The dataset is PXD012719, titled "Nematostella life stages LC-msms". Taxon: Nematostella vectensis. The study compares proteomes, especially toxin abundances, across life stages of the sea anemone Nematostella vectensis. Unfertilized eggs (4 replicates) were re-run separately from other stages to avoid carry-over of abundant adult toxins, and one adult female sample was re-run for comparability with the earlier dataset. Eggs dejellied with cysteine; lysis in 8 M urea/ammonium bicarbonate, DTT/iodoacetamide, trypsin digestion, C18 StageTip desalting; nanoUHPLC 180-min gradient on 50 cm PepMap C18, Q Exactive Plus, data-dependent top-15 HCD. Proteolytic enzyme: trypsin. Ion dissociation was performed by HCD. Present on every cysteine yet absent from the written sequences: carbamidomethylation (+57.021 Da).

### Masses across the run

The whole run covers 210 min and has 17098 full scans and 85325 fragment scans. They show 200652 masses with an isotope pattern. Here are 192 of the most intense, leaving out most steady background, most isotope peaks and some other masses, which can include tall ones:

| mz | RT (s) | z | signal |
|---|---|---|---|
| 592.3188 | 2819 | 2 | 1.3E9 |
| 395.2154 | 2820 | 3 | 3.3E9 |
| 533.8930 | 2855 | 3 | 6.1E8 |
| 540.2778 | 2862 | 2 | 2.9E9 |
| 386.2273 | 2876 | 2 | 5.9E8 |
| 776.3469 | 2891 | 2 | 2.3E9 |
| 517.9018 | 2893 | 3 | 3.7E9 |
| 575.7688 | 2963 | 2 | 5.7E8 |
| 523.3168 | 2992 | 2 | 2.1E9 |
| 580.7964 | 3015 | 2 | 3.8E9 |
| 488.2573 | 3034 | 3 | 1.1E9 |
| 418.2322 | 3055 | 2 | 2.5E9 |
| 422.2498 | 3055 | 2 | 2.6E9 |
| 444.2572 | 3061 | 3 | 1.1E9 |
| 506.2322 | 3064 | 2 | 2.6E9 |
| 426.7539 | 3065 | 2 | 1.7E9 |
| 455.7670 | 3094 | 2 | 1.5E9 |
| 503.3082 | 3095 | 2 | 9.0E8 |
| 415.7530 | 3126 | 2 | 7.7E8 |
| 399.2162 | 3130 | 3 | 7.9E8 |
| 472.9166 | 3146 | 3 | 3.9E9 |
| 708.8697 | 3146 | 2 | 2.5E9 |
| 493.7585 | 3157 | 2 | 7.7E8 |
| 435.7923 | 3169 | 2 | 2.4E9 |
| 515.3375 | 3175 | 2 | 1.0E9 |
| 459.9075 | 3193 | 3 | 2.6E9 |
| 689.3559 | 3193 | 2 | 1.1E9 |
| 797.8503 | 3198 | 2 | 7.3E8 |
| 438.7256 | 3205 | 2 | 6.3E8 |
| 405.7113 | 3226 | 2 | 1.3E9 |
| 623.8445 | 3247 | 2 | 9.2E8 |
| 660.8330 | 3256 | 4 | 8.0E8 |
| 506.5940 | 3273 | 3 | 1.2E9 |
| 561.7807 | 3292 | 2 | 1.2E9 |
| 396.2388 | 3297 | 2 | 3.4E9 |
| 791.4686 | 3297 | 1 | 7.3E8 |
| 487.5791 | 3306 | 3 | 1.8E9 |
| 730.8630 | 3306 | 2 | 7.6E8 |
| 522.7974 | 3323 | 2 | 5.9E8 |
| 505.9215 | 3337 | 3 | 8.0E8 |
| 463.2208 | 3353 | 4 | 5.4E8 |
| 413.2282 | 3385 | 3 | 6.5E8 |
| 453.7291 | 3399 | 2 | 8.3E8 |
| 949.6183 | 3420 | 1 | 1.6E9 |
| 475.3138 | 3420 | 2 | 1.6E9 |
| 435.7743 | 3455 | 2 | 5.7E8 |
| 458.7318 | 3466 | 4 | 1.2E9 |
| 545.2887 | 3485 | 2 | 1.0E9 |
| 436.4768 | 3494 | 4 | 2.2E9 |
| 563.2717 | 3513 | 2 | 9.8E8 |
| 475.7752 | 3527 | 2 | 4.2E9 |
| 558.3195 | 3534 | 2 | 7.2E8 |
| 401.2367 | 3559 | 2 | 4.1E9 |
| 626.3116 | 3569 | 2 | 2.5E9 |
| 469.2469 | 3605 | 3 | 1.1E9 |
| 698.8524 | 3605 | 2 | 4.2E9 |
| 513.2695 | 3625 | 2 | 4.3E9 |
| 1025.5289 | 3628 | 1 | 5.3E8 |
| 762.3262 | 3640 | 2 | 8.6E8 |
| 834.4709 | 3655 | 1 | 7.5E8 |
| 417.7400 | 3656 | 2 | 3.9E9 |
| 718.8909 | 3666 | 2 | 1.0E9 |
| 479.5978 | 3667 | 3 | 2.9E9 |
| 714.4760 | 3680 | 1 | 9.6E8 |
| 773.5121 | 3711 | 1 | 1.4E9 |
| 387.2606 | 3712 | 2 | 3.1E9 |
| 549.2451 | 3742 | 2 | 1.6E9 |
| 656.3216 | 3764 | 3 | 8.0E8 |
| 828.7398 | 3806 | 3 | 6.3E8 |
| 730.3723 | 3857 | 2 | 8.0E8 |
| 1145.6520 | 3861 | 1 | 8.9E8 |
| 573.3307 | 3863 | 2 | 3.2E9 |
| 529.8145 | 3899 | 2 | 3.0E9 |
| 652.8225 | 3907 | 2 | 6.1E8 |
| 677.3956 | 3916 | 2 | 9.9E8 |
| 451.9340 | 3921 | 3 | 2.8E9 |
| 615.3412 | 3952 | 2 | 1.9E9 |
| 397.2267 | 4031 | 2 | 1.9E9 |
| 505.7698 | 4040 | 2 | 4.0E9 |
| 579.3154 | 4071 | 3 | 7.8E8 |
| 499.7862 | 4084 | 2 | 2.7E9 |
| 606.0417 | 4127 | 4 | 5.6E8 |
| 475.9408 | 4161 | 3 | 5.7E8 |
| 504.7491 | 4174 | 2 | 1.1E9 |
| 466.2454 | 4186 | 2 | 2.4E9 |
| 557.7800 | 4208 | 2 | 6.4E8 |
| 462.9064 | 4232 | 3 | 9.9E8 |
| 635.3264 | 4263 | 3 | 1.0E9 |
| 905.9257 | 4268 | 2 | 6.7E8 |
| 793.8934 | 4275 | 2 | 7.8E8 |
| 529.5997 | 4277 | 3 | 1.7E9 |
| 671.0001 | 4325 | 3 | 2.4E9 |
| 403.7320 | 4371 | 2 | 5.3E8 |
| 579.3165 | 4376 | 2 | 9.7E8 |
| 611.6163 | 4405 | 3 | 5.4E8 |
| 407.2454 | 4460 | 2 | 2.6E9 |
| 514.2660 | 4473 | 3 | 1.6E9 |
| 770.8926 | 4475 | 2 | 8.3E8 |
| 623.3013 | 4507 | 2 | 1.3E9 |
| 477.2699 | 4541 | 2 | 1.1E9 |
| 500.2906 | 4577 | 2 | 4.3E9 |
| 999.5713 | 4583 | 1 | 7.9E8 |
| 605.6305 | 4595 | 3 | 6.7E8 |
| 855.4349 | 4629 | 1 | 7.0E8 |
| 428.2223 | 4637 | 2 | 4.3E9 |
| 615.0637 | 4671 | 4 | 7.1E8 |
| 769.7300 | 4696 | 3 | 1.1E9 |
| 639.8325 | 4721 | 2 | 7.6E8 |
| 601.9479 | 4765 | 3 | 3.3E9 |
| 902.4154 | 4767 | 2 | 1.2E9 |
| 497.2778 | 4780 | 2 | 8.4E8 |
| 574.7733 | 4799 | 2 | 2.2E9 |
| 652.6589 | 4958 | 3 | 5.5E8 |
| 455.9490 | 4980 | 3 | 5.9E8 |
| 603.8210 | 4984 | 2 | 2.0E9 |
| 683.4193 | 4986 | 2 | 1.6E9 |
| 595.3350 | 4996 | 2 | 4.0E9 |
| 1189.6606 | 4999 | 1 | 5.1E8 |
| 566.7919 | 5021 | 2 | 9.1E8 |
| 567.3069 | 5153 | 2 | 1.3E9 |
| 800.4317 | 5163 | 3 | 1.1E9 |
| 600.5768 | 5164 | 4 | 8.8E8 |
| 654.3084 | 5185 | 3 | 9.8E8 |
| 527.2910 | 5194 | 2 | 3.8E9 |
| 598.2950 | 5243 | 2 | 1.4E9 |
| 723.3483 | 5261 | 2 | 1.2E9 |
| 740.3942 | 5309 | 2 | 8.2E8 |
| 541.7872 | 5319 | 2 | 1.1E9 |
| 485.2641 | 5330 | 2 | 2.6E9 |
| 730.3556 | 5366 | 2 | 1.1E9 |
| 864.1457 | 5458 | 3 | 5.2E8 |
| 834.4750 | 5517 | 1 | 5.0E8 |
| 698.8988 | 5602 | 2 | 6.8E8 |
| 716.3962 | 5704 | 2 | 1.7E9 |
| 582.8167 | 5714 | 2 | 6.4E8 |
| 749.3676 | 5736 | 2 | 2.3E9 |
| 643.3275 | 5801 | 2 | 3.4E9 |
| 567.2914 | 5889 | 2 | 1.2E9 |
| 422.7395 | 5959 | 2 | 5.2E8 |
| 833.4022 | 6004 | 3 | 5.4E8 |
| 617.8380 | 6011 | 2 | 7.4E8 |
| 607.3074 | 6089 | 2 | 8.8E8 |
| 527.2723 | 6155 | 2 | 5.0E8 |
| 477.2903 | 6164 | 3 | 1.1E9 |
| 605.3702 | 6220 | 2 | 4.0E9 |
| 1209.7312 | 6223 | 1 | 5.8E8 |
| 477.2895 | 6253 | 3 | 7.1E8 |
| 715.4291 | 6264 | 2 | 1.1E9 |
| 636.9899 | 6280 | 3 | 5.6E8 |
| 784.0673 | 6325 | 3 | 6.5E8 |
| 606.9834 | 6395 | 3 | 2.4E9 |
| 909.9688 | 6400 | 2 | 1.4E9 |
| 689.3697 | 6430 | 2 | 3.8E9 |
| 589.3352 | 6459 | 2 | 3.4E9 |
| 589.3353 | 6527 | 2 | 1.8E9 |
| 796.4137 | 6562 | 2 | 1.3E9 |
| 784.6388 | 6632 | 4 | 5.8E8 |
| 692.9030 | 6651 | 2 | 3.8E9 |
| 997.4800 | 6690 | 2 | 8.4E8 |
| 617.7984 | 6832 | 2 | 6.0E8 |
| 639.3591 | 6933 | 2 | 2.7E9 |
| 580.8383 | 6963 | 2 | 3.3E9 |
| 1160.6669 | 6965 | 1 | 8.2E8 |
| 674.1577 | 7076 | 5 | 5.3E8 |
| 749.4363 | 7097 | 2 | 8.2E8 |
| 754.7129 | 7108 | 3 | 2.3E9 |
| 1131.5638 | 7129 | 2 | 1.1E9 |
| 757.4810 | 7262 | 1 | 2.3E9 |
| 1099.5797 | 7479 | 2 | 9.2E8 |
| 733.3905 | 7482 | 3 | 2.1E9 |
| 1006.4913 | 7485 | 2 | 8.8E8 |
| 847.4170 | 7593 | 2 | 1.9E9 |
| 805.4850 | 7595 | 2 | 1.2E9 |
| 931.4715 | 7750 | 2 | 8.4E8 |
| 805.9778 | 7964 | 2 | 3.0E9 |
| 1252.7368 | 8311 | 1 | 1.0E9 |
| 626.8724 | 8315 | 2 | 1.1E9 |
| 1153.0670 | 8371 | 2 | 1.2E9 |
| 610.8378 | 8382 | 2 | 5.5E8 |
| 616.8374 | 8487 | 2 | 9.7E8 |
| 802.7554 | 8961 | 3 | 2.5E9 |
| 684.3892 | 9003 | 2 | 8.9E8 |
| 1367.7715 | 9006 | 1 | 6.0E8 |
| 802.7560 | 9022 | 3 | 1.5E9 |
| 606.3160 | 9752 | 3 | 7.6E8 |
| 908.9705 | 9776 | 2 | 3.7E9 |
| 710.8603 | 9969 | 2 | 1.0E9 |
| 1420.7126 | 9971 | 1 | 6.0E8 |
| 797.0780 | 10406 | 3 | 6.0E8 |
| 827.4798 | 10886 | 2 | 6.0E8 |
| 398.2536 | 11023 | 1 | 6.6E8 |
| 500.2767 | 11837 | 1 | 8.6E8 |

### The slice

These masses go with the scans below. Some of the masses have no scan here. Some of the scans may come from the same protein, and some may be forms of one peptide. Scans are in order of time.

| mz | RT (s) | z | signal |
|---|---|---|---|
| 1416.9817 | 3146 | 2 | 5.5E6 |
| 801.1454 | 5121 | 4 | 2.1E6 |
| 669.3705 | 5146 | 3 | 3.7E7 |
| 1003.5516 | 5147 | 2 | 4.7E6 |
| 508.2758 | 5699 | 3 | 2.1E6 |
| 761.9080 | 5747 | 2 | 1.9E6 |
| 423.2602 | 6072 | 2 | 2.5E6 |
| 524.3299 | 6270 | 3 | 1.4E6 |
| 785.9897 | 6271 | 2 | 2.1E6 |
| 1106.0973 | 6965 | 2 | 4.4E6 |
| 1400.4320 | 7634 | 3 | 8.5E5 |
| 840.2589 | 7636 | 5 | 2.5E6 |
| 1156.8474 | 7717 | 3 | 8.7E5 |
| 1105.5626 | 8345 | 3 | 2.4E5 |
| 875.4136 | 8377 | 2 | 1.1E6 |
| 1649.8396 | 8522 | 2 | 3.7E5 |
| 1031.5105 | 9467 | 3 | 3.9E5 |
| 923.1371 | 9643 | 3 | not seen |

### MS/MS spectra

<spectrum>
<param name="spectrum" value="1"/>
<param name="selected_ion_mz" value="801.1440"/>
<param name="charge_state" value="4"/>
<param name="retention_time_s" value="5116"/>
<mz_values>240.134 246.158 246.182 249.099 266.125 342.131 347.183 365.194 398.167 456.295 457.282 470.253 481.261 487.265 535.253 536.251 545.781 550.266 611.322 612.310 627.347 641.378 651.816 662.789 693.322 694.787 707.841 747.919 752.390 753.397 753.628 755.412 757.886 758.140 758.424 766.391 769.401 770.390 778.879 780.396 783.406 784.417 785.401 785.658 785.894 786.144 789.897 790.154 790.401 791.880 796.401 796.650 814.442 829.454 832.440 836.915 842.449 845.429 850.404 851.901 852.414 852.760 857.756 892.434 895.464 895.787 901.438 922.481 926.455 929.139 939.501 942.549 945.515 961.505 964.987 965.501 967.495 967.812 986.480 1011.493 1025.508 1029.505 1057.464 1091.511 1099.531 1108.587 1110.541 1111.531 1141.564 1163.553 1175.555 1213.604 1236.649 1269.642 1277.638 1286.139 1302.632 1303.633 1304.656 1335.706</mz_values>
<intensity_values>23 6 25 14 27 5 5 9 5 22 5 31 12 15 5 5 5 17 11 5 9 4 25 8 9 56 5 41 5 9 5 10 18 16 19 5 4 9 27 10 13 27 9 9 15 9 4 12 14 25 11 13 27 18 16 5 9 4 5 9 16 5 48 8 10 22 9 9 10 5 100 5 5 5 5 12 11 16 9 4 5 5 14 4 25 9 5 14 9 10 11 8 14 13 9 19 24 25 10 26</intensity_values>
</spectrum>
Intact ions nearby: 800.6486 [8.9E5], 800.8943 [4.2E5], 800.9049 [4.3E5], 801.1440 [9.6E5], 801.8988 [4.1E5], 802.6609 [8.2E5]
Peak annotations: 939.501 (y9), 470.253 (y9++), 1099.531 (y10), 456.295 (y4), 550.266 (y10++), 967.812 (y28+++), 796.650 (precursor-H2O++++), 755.412 (y7), 842.449 (y8), 986.480 (b20-H2O++), 851.901 (b17++), 901.438 (b18++), 922.481 (y9-NH3), 892.434 (b18-H2O++), 246.158 (y2), 398.167 (b4), 536.251 (b6-H2O), 641.378 (y6)
Proposed peptides:
1. ADNPGVYNGTWGGKGEVVTSICPSNGQPIAR (highly likely, 90%)
Protein: aldehyde dehydrogenase (NAD(+)) (NEMVEDRAFT_v1g175287, A7SXC6)

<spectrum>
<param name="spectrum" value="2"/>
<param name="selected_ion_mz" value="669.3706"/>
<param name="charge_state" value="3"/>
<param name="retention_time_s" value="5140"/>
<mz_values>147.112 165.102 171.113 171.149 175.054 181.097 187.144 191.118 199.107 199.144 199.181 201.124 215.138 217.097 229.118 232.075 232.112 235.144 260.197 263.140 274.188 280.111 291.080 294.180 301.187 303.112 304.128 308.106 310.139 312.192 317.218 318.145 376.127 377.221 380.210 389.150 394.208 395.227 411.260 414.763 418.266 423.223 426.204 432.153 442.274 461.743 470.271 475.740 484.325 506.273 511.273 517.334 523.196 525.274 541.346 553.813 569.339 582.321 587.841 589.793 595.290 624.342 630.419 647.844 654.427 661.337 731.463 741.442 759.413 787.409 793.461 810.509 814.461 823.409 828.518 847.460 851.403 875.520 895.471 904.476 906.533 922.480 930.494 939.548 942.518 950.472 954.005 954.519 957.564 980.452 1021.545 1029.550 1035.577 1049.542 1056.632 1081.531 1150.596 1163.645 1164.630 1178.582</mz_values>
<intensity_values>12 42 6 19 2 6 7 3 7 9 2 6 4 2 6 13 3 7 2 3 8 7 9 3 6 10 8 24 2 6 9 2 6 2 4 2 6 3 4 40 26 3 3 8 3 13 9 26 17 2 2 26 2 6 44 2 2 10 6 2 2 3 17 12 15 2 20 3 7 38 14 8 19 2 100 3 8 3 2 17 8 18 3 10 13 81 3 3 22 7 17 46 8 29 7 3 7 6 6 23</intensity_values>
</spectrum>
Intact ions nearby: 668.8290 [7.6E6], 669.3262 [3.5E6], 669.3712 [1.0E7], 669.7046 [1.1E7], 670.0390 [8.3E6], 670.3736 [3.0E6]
Peak annotations: 828.518 (y8), 950.472 (b8), 414.763 (y8++), 787.409 (b7), 1049.542 (b9), 418.266 (y4), 475.740 (b8++), 517.334 (y5), 1178.582 (b10), 957.564 (y9), 731.463 (y7), 171.149 (a2), 922.480 (a8), 904.476 (y16++), 1021.545 (a9), 630.419 (y6), 147.112 (y1), 939.548 (y9-H2O), 470.271 (b4), 199.144 (b2), 317.218 (y3), 810.509 (y8-H2O), 1056.632 (y10), 199.107 (internal-PT), 759.413 (a7), 235.144 (internal-YV-CO), 187.144 (internal-TI-CO), 171.113 (internal-GL), 525.274 (b9++), 394.208 (b7++), 201.124 (y4-NH3++), 181.097 (internal-PT-H2O), 312.192 (internal-PTI), 229.118 (internal-VE), 215.138 (internal-TI), 411.260 (internal-PTIV), 294.180 (internal-PTI-H2O), 263.140 (internal-YV), 426.204 (internal-YYV), 442.274 (a4), 930.494 (b17++), 624.342 (b6), 589.793 (b10++), 318.145 (internal-PGY), 895.471 (y16-H2O++), 260.197 (y2)
Proposed peptides:
1. VVDRPGYYVEPTIVTGLK (almost certain, 99%)
Protein: aldehyde dehydrogenase (NAD(+)) (NEMVEDRAFT_v1g175287, A7SXC6)
Probably co-isolated: FCSQCIGPIRV, 2+, precursor 668.83. Ions: 274.188 (y2), 308.106 (b2), 484.325 (y4), 523.196 (b4), 541.346 (y5), 654.427 (y6), 814.461 (y7), 942.518 (y8), 1029.550 (y9)

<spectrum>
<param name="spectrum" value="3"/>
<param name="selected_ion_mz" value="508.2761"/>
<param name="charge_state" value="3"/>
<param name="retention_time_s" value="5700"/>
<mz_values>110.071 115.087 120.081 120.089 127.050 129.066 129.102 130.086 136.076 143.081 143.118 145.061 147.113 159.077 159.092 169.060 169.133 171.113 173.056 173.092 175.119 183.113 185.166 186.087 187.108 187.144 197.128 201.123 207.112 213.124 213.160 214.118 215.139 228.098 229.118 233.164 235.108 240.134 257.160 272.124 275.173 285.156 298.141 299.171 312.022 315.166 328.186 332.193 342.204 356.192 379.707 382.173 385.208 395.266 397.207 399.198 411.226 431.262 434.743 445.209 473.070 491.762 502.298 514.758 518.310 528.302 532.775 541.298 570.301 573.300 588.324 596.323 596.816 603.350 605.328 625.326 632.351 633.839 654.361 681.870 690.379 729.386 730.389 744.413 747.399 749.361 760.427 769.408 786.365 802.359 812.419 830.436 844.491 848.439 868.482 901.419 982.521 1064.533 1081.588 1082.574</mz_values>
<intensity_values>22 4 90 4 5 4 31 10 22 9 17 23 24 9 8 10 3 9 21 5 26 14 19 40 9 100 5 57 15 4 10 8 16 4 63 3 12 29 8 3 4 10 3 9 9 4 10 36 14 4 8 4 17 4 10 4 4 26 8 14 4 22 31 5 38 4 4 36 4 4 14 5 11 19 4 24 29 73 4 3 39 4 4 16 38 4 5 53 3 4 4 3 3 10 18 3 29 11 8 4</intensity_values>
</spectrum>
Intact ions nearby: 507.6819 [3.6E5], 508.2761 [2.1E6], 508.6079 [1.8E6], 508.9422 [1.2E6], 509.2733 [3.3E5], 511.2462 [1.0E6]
Peak annotations: 120.081 (Imm-F), 229.118 (b2), 201.123 (a2), 690.379 (y7), 747.399 (y8), 332.193 (y3), 502.298 (y5), 129.102 (y1-H2O), 431.262 (y4), 147.113 (y1), 603.350 (y6), 342.204 (b3), 1064.533 (y11-H2O), 285.156 (internal-VGQ), 130.086 (y1-NH3), 848.439 (y9), 328.186 (internal-DLV), 257.160 (y2-H2O), 532.775 (y11-H2O++), 315.166 (y3-NH3), 356.192 (internal-AVGQ), 528.302 (b5), 275.173 (y2), 729.386 (y8-H2O), 830.436 (y9-H2O)
Proposed peptides:
1. IDLVSFTGSTAVGQK (almost certain, 99%)
Protein: aldehyde dehydrogenase (NAD(+)) (NEMVEDRAFT_v1g175287, A7SXC6)

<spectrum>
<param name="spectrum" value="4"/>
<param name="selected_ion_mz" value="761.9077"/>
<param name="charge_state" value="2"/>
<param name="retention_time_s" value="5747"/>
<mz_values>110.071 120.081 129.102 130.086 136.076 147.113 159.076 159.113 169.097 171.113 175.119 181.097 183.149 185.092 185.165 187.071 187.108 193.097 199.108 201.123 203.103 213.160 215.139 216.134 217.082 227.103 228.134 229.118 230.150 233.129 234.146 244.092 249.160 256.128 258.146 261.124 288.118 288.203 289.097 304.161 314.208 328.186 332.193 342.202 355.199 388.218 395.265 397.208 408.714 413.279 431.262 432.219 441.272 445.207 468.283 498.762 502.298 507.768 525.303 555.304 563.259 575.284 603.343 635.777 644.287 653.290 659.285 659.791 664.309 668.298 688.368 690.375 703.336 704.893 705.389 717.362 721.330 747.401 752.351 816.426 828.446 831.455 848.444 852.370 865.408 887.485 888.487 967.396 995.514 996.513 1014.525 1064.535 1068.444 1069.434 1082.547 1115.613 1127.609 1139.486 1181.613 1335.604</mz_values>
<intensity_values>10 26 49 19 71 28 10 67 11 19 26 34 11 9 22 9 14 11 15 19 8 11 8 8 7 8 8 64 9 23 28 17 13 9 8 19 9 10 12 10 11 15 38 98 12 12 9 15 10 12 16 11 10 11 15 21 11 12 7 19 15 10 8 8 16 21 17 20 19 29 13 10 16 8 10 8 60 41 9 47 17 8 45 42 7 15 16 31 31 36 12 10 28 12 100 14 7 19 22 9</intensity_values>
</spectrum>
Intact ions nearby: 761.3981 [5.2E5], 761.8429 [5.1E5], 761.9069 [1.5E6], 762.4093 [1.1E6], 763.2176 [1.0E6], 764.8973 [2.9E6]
Same neutral mass as scan 3, in a different charge state. Shared peaks include scan 3's y1, y3, y4, y5, y6, y7, y8 and y9.
Peak annotations: 1082.547 (y11), 342.202 (b3), 229.118 (b2), 129.102 (y1-H2O), 848.444 (y9), 747.401 (y8), 332.193 (y3), 996.513 (y10 iso1), 995.514 (y10), 147.113 (y1), 120.081 (Imm-F), 1181.613 (y12), 130.086 (y1-NH3), 201.123 (a2), 431.262 (y4), 328.186 (internal-DLV), 413.279 (a4), 314.208 (a3), 502.298 (y5), 441.272 (b4), 690.375 (y7), 1064.535 (y11-H2O), 228.134 (internal-AVG), 603.343 (y6), 258.146 (y2-NH3)
Proposed peptides:
1. IDLVSFTGSTAVGQK (almost certain, 99%)
Protein: aldehyde dehydrogenase (NAD(+)) (NEMVEDRAFT_v1g175287, A7SXC6)

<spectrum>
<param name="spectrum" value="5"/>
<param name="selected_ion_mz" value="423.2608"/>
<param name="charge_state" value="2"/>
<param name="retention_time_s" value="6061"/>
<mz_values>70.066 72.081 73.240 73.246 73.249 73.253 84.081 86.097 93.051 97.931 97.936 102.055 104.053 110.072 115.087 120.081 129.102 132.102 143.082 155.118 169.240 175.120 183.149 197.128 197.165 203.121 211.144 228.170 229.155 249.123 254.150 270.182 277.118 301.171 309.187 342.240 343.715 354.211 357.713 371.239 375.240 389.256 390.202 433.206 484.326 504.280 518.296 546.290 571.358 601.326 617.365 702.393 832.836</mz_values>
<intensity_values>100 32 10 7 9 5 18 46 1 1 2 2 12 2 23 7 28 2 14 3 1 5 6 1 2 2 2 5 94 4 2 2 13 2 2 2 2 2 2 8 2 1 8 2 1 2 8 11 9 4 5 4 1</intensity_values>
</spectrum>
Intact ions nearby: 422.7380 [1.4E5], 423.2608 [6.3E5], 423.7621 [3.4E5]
Peak annotations: 70.066 (Imm-P), 229.155 (y2), 86.097 (Imm-L/I), 72.081 (Imm-V), 84.081 (Imm-K-NH3), 277.118 (internal-FE), 518.296 (internal-KFEL), 390.202 (internal-FEL), 120.081 (Imm-F), 228.170 (b2), 617.365 (b5), 249.123 (internal-FE-CO), 211.144 (b2-NH3), 102.055 (Imm-E), 342.240 (y3), 504.280 (b4), 132.102 (y1), 375.240 (b3), 357.713 (b6++), 309.187 (b5++)
Proposed peptides:
1. VKFELPI (almost certain, 99%)
Protein: Succinate--CoA ligase [ADP-forming] subunit beta, mitochondrial (NEMVEDRAFT_v1g208385, A7S8F2)

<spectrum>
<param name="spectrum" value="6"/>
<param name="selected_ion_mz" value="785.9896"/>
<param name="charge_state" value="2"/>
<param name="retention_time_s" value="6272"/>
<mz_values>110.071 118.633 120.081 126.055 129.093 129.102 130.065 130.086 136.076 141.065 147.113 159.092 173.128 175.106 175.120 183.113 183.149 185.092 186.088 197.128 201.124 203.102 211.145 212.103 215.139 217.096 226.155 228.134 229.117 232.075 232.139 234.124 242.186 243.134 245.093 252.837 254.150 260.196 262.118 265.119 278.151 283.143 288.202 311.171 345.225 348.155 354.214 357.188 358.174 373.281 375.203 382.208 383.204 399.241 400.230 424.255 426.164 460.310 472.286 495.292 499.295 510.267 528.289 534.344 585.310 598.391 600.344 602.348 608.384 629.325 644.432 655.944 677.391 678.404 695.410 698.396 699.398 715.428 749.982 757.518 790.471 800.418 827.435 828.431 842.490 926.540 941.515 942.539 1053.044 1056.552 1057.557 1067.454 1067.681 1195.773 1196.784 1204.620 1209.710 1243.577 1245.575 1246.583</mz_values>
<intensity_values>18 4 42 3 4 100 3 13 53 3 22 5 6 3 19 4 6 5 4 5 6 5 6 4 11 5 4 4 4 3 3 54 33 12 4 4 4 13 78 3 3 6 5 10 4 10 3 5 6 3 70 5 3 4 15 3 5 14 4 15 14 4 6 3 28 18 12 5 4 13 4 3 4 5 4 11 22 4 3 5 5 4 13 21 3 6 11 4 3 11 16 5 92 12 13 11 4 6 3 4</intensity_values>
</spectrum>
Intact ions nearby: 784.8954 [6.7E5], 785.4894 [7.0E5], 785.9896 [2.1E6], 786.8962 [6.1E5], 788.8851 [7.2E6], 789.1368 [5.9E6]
Peak annotations: 129.102 (y1-H2O), 1067.681 (y10), 262.118 (b2), 375.203 (b3), 234.124 (a2), 120.081 (Imm-F), 242.186 (y2-H2O), 147.113 (y1), 598.391 (y11++), 495.292 (internal-PNVIA), 460.310 (y4), 499.295 (b9++), 130.086 (y1-NH3), 1196.784 (y11 iso1), 260.196 (y2), 600.344 (b5), 1195.773 (y11), 311.171 (internal-PNV), 358.174 (b3-NH3), 173.128 (internal-IS-CO), 201.124 (internal-IS), 926.540 (b8), 757.518 (y7), 357.188 (b3-H2O), 644.432 (y6), 212.103 (internal-PN), 245.093 (b2-NH3), 183.113 (internal-IS-H2O), 226.155 (internal-KP), 534.344 (y10++), 373.281 (y3), 424.255 (internal-PNVI)
Proposed peptides:
1. NFLKPNVIAISLIK at M+1 (almost certain, 99%)
Protein: Glycerol-3-phosphate dehydrogenase [NAD(+)] (NEMVEDRAFT_v1g211642, A7SFV6)

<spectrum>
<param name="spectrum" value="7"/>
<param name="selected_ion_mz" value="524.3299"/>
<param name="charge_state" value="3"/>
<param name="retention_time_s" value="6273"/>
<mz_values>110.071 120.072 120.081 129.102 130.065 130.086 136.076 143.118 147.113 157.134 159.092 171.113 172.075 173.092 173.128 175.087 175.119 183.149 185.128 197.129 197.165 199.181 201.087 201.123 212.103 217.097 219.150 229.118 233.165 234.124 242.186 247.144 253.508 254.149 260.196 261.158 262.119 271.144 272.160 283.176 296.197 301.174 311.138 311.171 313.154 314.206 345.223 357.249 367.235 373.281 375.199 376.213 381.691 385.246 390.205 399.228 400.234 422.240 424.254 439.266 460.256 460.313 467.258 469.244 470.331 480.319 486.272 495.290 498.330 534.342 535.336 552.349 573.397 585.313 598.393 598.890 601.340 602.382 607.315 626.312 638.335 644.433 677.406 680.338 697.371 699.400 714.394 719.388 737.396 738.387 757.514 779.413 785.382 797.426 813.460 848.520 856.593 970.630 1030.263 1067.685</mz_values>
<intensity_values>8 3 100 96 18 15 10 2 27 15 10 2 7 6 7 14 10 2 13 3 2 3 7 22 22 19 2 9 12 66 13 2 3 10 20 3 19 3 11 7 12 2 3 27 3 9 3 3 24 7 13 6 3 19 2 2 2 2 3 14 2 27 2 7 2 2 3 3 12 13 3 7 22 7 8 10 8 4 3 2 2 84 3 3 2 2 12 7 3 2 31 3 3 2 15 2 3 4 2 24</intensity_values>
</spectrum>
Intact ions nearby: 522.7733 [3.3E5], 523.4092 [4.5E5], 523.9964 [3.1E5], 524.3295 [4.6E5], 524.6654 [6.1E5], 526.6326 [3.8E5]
Peak annotations: 120.081 (Imm-F), 129.102 (y1-H2O), 644.433 (y6), 234.124 (a2), 757.514 (y7), 311.171 (internal-PNV), 460.313 (y4), 147.113 (y1), 1067.685 (y10), 212.103 (internal-PN), 201.123 (internal-IS), 573.397 (y5), 260.196 (y2), 385.246 (internal-IAIS), 262.119 (b2), 130.086 (y1-NH3), 157.134 (internal-IA-CO), 813.460 (b7), 439.266 (internal-KPNV), 242.186 (y2-H2O), 185.128 (internal-IA), 534.342 (y10++), 375.199 (b3), 233.165 (internal-FL-CO), 714.394 (b6), 272.160 (internal-AIS), 254.149 (internal-AIS-H2O), 598.890 (y11++ iso1), 314.206 (y6-NH3++), 598.393 (y11++), 373.281 (y3), 173.128 (internal-IS-CO), 970.630 (y9), 261.158 (internal-FL), 486.272 (b4-NH3), 856.593 (y8), 495.290 (internal-PNVIA), 424.254 (internal-PNVI), 697.371 (b6-NH3)
Proposed peptides:
1. NFLKPNVIAISLIK at M+1 (almost certain, 99%)
Protein: Glycerol-3-phosphate dehydrogenase [NAD(+)] (NEMVEDRAFT_v1g211642, A7SFV6)

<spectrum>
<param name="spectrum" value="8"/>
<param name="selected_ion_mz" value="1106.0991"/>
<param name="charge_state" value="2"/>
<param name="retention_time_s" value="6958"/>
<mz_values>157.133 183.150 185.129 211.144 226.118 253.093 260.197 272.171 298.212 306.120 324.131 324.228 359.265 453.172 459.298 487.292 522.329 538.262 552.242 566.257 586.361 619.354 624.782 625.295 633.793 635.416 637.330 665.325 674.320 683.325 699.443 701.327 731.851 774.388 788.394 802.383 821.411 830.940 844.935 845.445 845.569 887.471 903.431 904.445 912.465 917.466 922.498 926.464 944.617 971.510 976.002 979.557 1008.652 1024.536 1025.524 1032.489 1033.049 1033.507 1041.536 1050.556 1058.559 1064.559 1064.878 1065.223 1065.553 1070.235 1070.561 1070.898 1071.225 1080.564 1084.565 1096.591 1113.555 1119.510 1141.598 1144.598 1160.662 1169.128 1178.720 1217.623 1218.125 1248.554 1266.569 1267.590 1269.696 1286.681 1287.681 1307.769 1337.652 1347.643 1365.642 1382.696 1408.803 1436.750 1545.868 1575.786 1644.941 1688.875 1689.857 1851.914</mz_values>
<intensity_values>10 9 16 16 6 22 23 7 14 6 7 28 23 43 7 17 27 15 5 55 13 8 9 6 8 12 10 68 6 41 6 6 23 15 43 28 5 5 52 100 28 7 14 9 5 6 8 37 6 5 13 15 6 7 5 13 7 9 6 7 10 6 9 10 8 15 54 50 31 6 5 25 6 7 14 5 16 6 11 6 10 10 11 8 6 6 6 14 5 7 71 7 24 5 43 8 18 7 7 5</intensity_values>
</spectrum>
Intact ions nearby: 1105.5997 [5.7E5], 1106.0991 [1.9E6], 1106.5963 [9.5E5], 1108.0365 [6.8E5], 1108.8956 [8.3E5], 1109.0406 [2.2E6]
Peak annotations: 845.445 (b15++ iso1), 1365.642 (b12), 665.325 (b6), 566.257 (b5), 844.935 (b15++), 788.394 (b14++), 1545.868 (y13), 453.172 (b4), 683.325 (b12++), 926.464 (b16++), 802.383 (b7), 324.228 (internal-PIL), 522.329 (y4), 1096.591 (precursor-H2O++), 1408.803 (y12), 359.265 (y3), 731.851 (b13++), 260.197 (y2), 253.093 (b2), 1644.941 (y14), 487.292 (internal-PILY), 211.144 (internal-PI), 538.262 (a5), 774.388 (a7), 979.557 (y17++), 903.431 (b8), 1307.769 (y11), 586.361 (internal-PILYV), 976.002 (b17++), 635.416 (y5), 1266.569 (b11), 1178.720 (y10), 637.330 (a6), 1248.554 (b11-H2O), 183.150 (internal-PI-CO), 624.782 (b11-H2O++), 633.793 (b11++), 1575.786 (b14), 1347.643 (b12-H2O), 1688.875 (b15), 324.131 (b3), 1119.510 (b10), 944.617 (y8), 917.466 (b16-H2O++), 699.443 (internal-PILYVL), 306.120 (b3-H2O), 674.320 (b12-H2O++), 1337.652 (a12), 1851.914 (b16)
Proposed peptides:
1. HDAEIVHTESFVPILYVLK at M+1 (almost certain, 99%)
Protein: aldehyde dehydrogenase (NAD(+)) (NEMVEDRAFT_v1g175287, A7SXC6)

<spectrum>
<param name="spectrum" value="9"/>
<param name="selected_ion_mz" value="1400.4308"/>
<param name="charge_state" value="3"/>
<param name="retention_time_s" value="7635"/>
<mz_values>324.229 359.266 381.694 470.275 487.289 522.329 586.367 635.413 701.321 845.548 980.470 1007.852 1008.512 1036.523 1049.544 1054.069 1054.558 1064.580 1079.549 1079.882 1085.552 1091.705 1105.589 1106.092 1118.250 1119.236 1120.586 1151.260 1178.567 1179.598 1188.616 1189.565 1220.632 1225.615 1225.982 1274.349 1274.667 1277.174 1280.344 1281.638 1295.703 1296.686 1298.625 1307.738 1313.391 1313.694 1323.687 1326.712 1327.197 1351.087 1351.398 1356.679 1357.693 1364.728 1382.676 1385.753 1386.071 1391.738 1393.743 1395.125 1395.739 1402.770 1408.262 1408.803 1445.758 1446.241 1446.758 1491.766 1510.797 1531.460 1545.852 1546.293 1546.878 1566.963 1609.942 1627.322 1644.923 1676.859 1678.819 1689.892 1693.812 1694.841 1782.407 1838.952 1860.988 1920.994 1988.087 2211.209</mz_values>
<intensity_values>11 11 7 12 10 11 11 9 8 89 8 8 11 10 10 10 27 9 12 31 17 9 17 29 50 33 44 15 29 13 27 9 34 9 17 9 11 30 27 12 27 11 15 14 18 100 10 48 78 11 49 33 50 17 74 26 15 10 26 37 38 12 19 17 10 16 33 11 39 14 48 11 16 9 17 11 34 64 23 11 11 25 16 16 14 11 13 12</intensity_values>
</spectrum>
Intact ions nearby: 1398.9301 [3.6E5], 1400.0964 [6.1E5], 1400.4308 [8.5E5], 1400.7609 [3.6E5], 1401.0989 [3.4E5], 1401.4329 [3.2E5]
Peak annotations: 845.548 (y7), 1676.859 (b30++), 1545.852 (y13), 1326.712 (b24++), 1120.586 (b20++), 1220.632 (b22++), 1644.923 (y14), 1277.174 (b23++), 1106.092 (y19++ iso1), 1178.567 (b10), 1054.558 (b19-NH3++), 1393.743 (precursor-H2O+++), 1408.803 (y12), 1105.589 (y19++), 1307.738 (y11), 1988.087 (b18), 1402.770 (y25-NH3++), 470.275 (b4), 1627.322 (b29++), 1689.892 (b15), 359.266 (y3), 522.329 (y4), 324.229 (internal-PIL), 1296.686 (y23-NH3++), 1054.069 (b19-H2O++), 1049.544 (b9), 487.289 (internal-PILY), 1445.758 (b26++), 635.413 (y5), 1091.705 (y9)
Proposed peptides:
1. VVDRPGYYVEPTIVTGLKHDAEIVHTESFVPILYVLK at M+2 (highly likely, 90%)
Protein: aldehyde dehydrogenase (NAD(+)) (NEMVEDRAFT_v1g175287, A7SXC6)

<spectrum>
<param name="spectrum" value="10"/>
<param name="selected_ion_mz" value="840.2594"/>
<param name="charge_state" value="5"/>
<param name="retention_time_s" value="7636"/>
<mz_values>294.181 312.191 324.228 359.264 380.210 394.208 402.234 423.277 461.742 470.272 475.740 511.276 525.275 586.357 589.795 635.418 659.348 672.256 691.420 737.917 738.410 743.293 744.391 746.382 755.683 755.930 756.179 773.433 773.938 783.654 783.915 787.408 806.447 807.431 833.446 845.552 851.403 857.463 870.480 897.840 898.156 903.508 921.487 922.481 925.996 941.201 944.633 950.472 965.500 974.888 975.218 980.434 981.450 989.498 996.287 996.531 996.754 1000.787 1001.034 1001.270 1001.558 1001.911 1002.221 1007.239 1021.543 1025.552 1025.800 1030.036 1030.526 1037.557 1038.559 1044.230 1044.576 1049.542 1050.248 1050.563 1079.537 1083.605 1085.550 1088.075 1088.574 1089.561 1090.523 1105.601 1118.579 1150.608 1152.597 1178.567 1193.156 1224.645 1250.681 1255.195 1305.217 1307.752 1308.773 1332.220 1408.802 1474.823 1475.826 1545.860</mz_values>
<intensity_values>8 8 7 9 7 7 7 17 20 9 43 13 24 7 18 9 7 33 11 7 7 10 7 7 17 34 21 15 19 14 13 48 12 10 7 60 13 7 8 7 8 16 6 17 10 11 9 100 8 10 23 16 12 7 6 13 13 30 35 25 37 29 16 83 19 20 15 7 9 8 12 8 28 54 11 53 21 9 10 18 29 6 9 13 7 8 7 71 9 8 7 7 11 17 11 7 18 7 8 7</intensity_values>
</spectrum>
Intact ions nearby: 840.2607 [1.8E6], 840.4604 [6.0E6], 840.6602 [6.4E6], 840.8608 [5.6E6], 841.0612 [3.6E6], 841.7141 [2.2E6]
Compared with scan 2, this peptide measures about 2191.17 Da heavier. Recurring here: scan 2's b7, b7++, b8, b8++, b9, b9++, b10 and b10++.
Peak annotations: 950.472 (b8), 1007.239 (y27+++), 1178.567 (b10), 845.552 (y7), 1049.542 (b9), 787.408 (b7), 475.740 (b8++), 525.275 (b9++), 975.218 (y26+++ iso1), 1021.543 (a9), 773.938 (y13++ iso1), 589.795 (b10++), 1408.802 (y12), 922.481 (a8), 1307.752 (y11), 423.277 (y7++), 903.508 (y24+++), 773.433 (y13++), 1105.601 (y19++), 1305.217 (y23++), 941.201 (y25+++), 1050.248 (y28+++), 974.888 (y26+++), 635.418 (y5), 944.633 (y8), 470.272 (b4), 359.264 (y3), 1150.608 (b31+++), 294.181 (internal-PTI-H2O), 870.480 (y23+++), 312.191 (internal-PTI), 394.208 (b7++), 1545.860 (y13), 586.357 (internal-PILYV), 324.228 (internal-PIL), 921.487 (b17-H2O++)
Proposed peptides:
1. VVDRPGYYVEPTIVTGLKHDAEIVHTESFVPILYVLK (almost certain, 99%)
Protein: aldehyde dehydrogenase (NAD(+)) (NEMVEDRAFT_v1g175287, A7SXC6)

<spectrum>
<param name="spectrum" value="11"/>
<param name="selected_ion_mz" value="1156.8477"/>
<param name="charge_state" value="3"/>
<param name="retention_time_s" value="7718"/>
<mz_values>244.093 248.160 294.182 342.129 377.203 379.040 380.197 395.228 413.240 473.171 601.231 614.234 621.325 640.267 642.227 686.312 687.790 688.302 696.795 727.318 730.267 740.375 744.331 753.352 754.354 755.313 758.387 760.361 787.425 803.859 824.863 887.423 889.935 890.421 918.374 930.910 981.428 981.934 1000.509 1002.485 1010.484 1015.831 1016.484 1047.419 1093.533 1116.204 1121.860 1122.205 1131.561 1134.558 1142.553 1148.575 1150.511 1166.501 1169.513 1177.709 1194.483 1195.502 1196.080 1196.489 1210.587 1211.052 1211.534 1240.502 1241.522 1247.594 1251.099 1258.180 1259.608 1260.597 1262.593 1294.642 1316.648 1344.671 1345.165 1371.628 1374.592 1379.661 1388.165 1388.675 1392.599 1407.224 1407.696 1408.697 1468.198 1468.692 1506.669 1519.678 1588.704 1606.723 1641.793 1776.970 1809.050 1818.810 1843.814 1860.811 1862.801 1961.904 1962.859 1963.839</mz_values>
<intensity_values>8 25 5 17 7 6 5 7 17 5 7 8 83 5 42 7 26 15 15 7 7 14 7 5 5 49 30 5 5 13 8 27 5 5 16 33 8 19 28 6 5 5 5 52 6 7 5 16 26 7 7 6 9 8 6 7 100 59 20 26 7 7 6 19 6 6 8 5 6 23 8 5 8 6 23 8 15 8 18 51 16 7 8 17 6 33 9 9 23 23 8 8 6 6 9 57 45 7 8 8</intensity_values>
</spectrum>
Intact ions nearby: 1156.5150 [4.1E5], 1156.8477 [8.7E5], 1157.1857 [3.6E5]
Peak annotations: 1194.483 (b9), 621.325 (y5), 1860.811 (y15), 1047.419 (b8), 1388.675 (y11), 755.313 (b6), 642.227 (b5), 930.910 (y15++), 758.387 (y6), 1000.509 (y8), 887.423 (y7), 687.790 (b11-H2O++), 1131.561 (y9), 248.160 (y2), 1606.723 (b13), 1260.597 (y10), 1588.704 (b13-H2O), 981.934 (y16++ iso1), 342.129 (internal-PDE), 413.240 (internal-PTLT), 1392.599 (b11), 918.374 (b7), 1374.592 (b11-H2O), 696.795 (b11++), 740.375 (y6-H2O), 803.859 (b13++), 1150.511 (precursor-NH3+++), 1843.814 (y15-NH3), 1519.678 (y12), 1371.628 (y11-NH3), 614.234 (a5), 981.428 (y16++), 824.863 (y13++), 730.267 (internal-PDEMQE), 744.331 (b12-H2O++), 601.231 (internal-PDEMQ), 686.312 (y11-NH3++), 377.203 (y3), 727.318 (a6), 1818.810 (b15), 753.352 (b12++), 473.171 (internal-PDEM), 760.361 (y12++)
Proposed peptides:
1. NTCEHIYEFPTLTPDEMQEMIEHPFETK at M+2 (almost certain, 99%)
Protein: GMP phosphodiesterase delta subunit domain-containing protein (NEMVEDRAFT_v1g179537, A7RLW3)

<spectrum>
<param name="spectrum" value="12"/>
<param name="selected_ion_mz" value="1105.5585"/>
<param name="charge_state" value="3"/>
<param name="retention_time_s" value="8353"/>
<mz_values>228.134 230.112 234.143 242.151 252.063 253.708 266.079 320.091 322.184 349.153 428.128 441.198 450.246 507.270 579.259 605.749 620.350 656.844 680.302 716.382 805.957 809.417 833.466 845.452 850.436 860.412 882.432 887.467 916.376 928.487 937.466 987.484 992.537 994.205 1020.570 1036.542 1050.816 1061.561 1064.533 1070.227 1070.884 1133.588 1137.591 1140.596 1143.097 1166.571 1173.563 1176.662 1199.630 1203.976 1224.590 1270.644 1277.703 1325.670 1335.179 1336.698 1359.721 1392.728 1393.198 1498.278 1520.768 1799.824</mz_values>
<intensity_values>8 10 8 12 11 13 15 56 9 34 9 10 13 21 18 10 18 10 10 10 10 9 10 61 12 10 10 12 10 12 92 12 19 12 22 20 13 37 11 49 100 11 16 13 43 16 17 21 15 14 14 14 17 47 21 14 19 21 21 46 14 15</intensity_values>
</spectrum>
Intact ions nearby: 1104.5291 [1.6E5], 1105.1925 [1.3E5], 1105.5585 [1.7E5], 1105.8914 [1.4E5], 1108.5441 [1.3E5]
Peak annotations: 320.091 (b3), 1143.097 (y21++), 1061.561 (y20++), 1392.728 (y26++), 1176.662 (y11), 1335.179 (y25++), 992.537 (y9), 1277.703 (y24++), 1199.630 (y22++), 242.151 (internal-AVA), 916.376 (b9), 716.382 (y7), 441.198 (internal-DPLD)
Proposed peptides:
1. M[Oxidation]GDPLDDGVIYGPLHNEQAVAIYLNAIEAAK at M+1 (highly likely, 90%)
Protein: aldehyde dehydrogenase (NAD(+)) (NEMVEDRAFT_v1g175287, A7SXC6)

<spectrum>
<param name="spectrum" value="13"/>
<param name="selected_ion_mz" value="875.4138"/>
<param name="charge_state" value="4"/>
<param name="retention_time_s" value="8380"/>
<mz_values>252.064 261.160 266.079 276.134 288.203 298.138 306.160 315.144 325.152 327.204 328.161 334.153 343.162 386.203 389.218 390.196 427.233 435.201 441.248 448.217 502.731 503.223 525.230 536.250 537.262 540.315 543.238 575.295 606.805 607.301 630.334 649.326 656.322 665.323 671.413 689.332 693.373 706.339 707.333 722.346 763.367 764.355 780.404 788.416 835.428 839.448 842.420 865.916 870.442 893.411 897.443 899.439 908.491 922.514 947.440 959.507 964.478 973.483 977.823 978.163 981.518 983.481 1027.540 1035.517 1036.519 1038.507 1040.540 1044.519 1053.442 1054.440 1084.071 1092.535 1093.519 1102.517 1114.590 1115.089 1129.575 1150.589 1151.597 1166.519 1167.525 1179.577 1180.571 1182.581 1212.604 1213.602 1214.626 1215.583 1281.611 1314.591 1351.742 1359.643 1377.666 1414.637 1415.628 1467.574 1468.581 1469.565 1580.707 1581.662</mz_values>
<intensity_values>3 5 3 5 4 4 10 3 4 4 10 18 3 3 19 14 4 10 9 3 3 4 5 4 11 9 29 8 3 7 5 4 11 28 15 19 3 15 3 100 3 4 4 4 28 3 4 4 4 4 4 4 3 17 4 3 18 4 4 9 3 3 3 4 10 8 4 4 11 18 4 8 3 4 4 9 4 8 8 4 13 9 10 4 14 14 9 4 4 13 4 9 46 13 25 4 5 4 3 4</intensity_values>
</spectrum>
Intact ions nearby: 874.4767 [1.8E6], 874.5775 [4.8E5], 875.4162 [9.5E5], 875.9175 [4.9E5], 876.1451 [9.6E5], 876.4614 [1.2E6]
Peak annotations: 722.346 (y8), 1377.666 (y15), 543.238 (internal-PTSGAE), 835.428 (y9), 665.323 (y7), 689.332 (y15++), 389.218 (b3), 964.478 (y10), 706.339 (b5), 390.196 (y4), 537.262 (y5), 1180.571 (y13 iso1), 1036.519 (y11 iso1), 328.161 (internal-NVN), 1179.577 (y13), 441.248 (internal-NVNI), 1359.643 (y15-H2O), 1092.535 (y12), 575.295 (b4), 1468.581 (b13 iso1), 261.160 (b2), 276.134 (internal-GAF), 947.440 (y10-NH3), 1467.574 (b13), 427.233 (internal-VNVN), 327.204 (internal-IVN), 1035.517 (y11), 763.367 (b6), 343.162 (internal-PTSG)
Proposed peptides:
1. LFQWMGPMGSDCGIVNVNIPTSGAEIGGAFGGEK at M+2 (more likely than not, 70%)
2. LFQWMGPMGSDCGIVN[Deamidated]VNIPTSGAEIGGAFGGEK at M+1 (less likely, 10%)
3. LFQWMGPMGSDCGIVNVN[Deamidated]IPTSGAEIGGAFGGEK at M+1 (less likely, 10%)
A deamidated peptide is hard to tell from a heavier isotope of the unmodified one.
Protein: aldehyde dehydrogenase (NAD(+)) (NEMVEDRAFT_v1g175287, A7SXC6)

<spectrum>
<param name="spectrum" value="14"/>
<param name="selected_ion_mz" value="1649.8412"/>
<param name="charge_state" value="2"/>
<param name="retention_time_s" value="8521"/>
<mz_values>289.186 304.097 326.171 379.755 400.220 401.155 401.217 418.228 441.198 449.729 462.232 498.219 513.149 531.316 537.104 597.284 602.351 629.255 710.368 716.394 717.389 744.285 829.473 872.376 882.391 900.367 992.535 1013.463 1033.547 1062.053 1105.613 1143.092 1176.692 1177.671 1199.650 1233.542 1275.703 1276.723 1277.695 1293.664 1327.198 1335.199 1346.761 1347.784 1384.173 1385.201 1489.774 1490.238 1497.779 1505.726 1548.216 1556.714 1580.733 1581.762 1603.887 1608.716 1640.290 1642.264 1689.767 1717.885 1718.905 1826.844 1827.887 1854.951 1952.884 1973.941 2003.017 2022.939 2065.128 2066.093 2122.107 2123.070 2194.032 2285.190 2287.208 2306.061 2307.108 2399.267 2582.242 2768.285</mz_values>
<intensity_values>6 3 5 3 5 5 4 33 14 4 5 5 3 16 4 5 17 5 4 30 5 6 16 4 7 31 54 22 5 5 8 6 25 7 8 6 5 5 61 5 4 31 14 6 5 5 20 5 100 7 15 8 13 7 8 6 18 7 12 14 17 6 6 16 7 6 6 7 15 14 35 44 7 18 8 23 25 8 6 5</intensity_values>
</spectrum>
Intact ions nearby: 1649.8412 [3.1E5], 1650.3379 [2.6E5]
Peak annotations: 1497.779 (y28++), 1277.695 (y24++), 992.535 (y9), 2122.107 (y20), 418.228 (y4), 900.367 (b9), 1335.199 (y25++), 716.394 (y7), 1013.463 (b10), 1640.290 (precursor-H2O++), 2285.190 (y21), 602.351 (y6), 1854.951 (y17), 829.473 (y8), 531.316 (y5), 2065.128 (y19), 441.198 (internal-DPLD), 1346.761 (y13), 1717.885 (y16), 1580.733 (b15), 1105.613 (y10), 1603.887 (y15), 1199.650 (y22++), 2022.939 (b19), 744.285 (b7), 2582.242 (b24), 1143.092 (y21++), 289.186 (y3), 1233.542 (b12), 597.284 (internal-PLDDGV), 400.220 (y4-H2O), 401.155 (b4), 498.219 (internal-PLDDG), 326.171 (internal-DPL), 462.232 (internal-YLNA), 629.255 (b6), 1384.173 (b26++), 872.376 (a9), 304.097 (b3)
Proposed peptides:
1. MGDPLDDGVIYGPLHNEQAVAIYLNAIEAAK at M+1 (highly likely, 90%)
Protein: aldehyde dehydrogenase (NAD(+)) (NEMVEDRAFT_v1g175287, A7SXC6)

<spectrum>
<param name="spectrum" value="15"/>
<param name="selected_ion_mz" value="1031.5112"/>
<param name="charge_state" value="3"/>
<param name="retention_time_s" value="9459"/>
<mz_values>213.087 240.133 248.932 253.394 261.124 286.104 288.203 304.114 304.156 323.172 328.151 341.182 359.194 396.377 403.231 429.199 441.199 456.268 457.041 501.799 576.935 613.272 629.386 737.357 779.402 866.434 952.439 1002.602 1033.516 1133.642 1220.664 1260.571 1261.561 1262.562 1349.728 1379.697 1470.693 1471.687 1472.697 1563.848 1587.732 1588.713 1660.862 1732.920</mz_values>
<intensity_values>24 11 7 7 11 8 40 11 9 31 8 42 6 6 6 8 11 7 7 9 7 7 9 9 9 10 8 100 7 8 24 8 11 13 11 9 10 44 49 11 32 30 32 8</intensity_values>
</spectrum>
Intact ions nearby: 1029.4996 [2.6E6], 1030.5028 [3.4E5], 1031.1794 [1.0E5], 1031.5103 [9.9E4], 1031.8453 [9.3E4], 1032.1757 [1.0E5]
Peak annotations: 1002.602 (y8), 288.203 (y2), 1660.862 (y14), 1220.664 (y10), 1262.562 (b12 iso1), 441.199 (internal-PDVE), 1349.728 (y11), 304.114 (b3), 1261.561 (b12), 629.386 (y5), 501.799 (y8++), 286.104 (b3-H2O), 429.199 (internal-PTET), 328.151 (internal-PTE), 1133.642 (y9), 359.194 (internal-STVA), 403.231 (y3)
Proposed peptides:
1. SSEMPTETPLSTVAPDVESMPYLLLDLR at M+1 (highly likely, 90%)
Protein: Rhodanese domain-containing protein (NEMVEDRAFT_v1g120322, A7SJ76)

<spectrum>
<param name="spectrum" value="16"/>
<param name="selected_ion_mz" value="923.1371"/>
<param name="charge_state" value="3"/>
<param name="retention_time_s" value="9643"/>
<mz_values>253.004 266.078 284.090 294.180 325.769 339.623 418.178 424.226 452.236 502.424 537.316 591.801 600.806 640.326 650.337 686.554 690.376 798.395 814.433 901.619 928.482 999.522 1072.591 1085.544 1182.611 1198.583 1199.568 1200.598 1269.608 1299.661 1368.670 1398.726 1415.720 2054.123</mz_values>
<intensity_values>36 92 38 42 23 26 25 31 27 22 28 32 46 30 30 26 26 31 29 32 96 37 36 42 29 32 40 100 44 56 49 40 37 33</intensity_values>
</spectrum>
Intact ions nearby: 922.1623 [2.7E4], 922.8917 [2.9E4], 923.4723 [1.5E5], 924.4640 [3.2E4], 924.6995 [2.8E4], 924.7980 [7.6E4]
Peak annotations: none
Proposed peptides: unidentified

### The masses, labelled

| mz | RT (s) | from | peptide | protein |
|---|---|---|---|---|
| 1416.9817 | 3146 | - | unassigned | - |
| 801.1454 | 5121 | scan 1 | ADNPGVYNGTWGGKGEVVTSICPSNGQPIAR | aldehyde dehydrogenase (NAD(+)) (A7SXC6) |
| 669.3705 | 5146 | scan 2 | VVDRPGYYVEPTIVTGLK | aldehyde dehydrogenase (NAD(+)) (A7SXC6) |
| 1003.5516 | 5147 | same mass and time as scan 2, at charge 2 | VVDRPGYYVEPTIVTGLK | aldehyde dehydrogenase (NAD(+)) (A7SXC6) |
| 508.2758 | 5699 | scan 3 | IDLVSFTGSTAVGQK | aldehyde dehydrogenase (NAD(+)) (A7SXC6) |
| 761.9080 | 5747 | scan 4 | IDLVSFTGSTAVGQK | aldehyde dehydrogenase (NAD(+)) (A7SXC6) |
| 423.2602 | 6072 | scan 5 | VKFELPI | Succinate--CoA ligase [ADP-forming] subunit beta, mitochondrial (A7S8F2) |
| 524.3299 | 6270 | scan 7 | NFLKPNVIAISLIK at M+1 | Glycerol-3-phosphate dehydrogenase [NAD(+)] (A7SFV6) |
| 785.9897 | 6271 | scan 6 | NFLKPNVIAISLIK at M+1 | Glycerol-3-phosphate dehydrogenase [NAD(+)] (A7SFV6) |
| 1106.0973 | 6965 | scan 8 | HDAEIVHTESFVPILYVLK at M+1 | aldehyde dehydrogenase (NAD(+)) (A7SXC6) |
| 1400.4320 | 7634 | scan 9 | VVDRPGYYVEPTIVTGLKHDAEIVHTESFVPILYVLK at M+2 | aldehyde dehydrogenase (NAD(+)) (A7SXC6) |
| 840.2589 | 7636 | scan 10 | VVDRPGYYVEPTIVTGLKHDAEIVHTESFVPILYVLK | aldehyde dehydrogenase (NAD(+)) (A7SXC6) |
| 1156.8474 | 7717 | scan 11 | NTCEHIYEFPTLTPDEMQEMIEHPFETK at M+2 | GMP phosphodiesterase delta subunit domain-containing protein (A7RLW3) |
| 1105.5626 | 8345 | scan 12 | M[Oxidation]GDPLDDGVIYGPLHNEQAVAIYLNAIEAAK at M+1 | aldehyde dehydrogenase (NAD(+)) (A7SXC6) |
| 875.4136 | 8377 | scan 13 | LFQWMGPMGSDCGIVNVNIPTSGAEIGGAFGGEK at M+2 (uncertain) | aldehyde dehydrogenase (NAD(+)) (A7SXC6) |
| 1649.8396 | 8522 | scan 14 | MGDPLDDGVIYGPLHNEQAVAIYLNAIEAAK at M+1 | aldehyde dehydrogenase (NAD(+)) (A7SXC6) |
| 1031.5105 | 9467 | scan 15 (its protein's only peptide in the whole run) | SSEMPTETPLSTVAPDVESMPYLLLDLR at M+1 | Rhodanese domain-containing protein (A7SJ76) (rests on one peptide) |
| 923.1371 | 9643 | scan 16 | unassigned | - |

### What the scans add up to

- Scans 1, 2, 3, 4, 8, 9, 10, 12, 13 and 14: 7 peptides of aldehyde dehydrogenase (NAD(+)) (NEMVEDRAFT_v1g175287, A7SXC6). These scans cover residues 53-83, 271-285, 366-396, 408-444 and 474-507 of its 546 residues.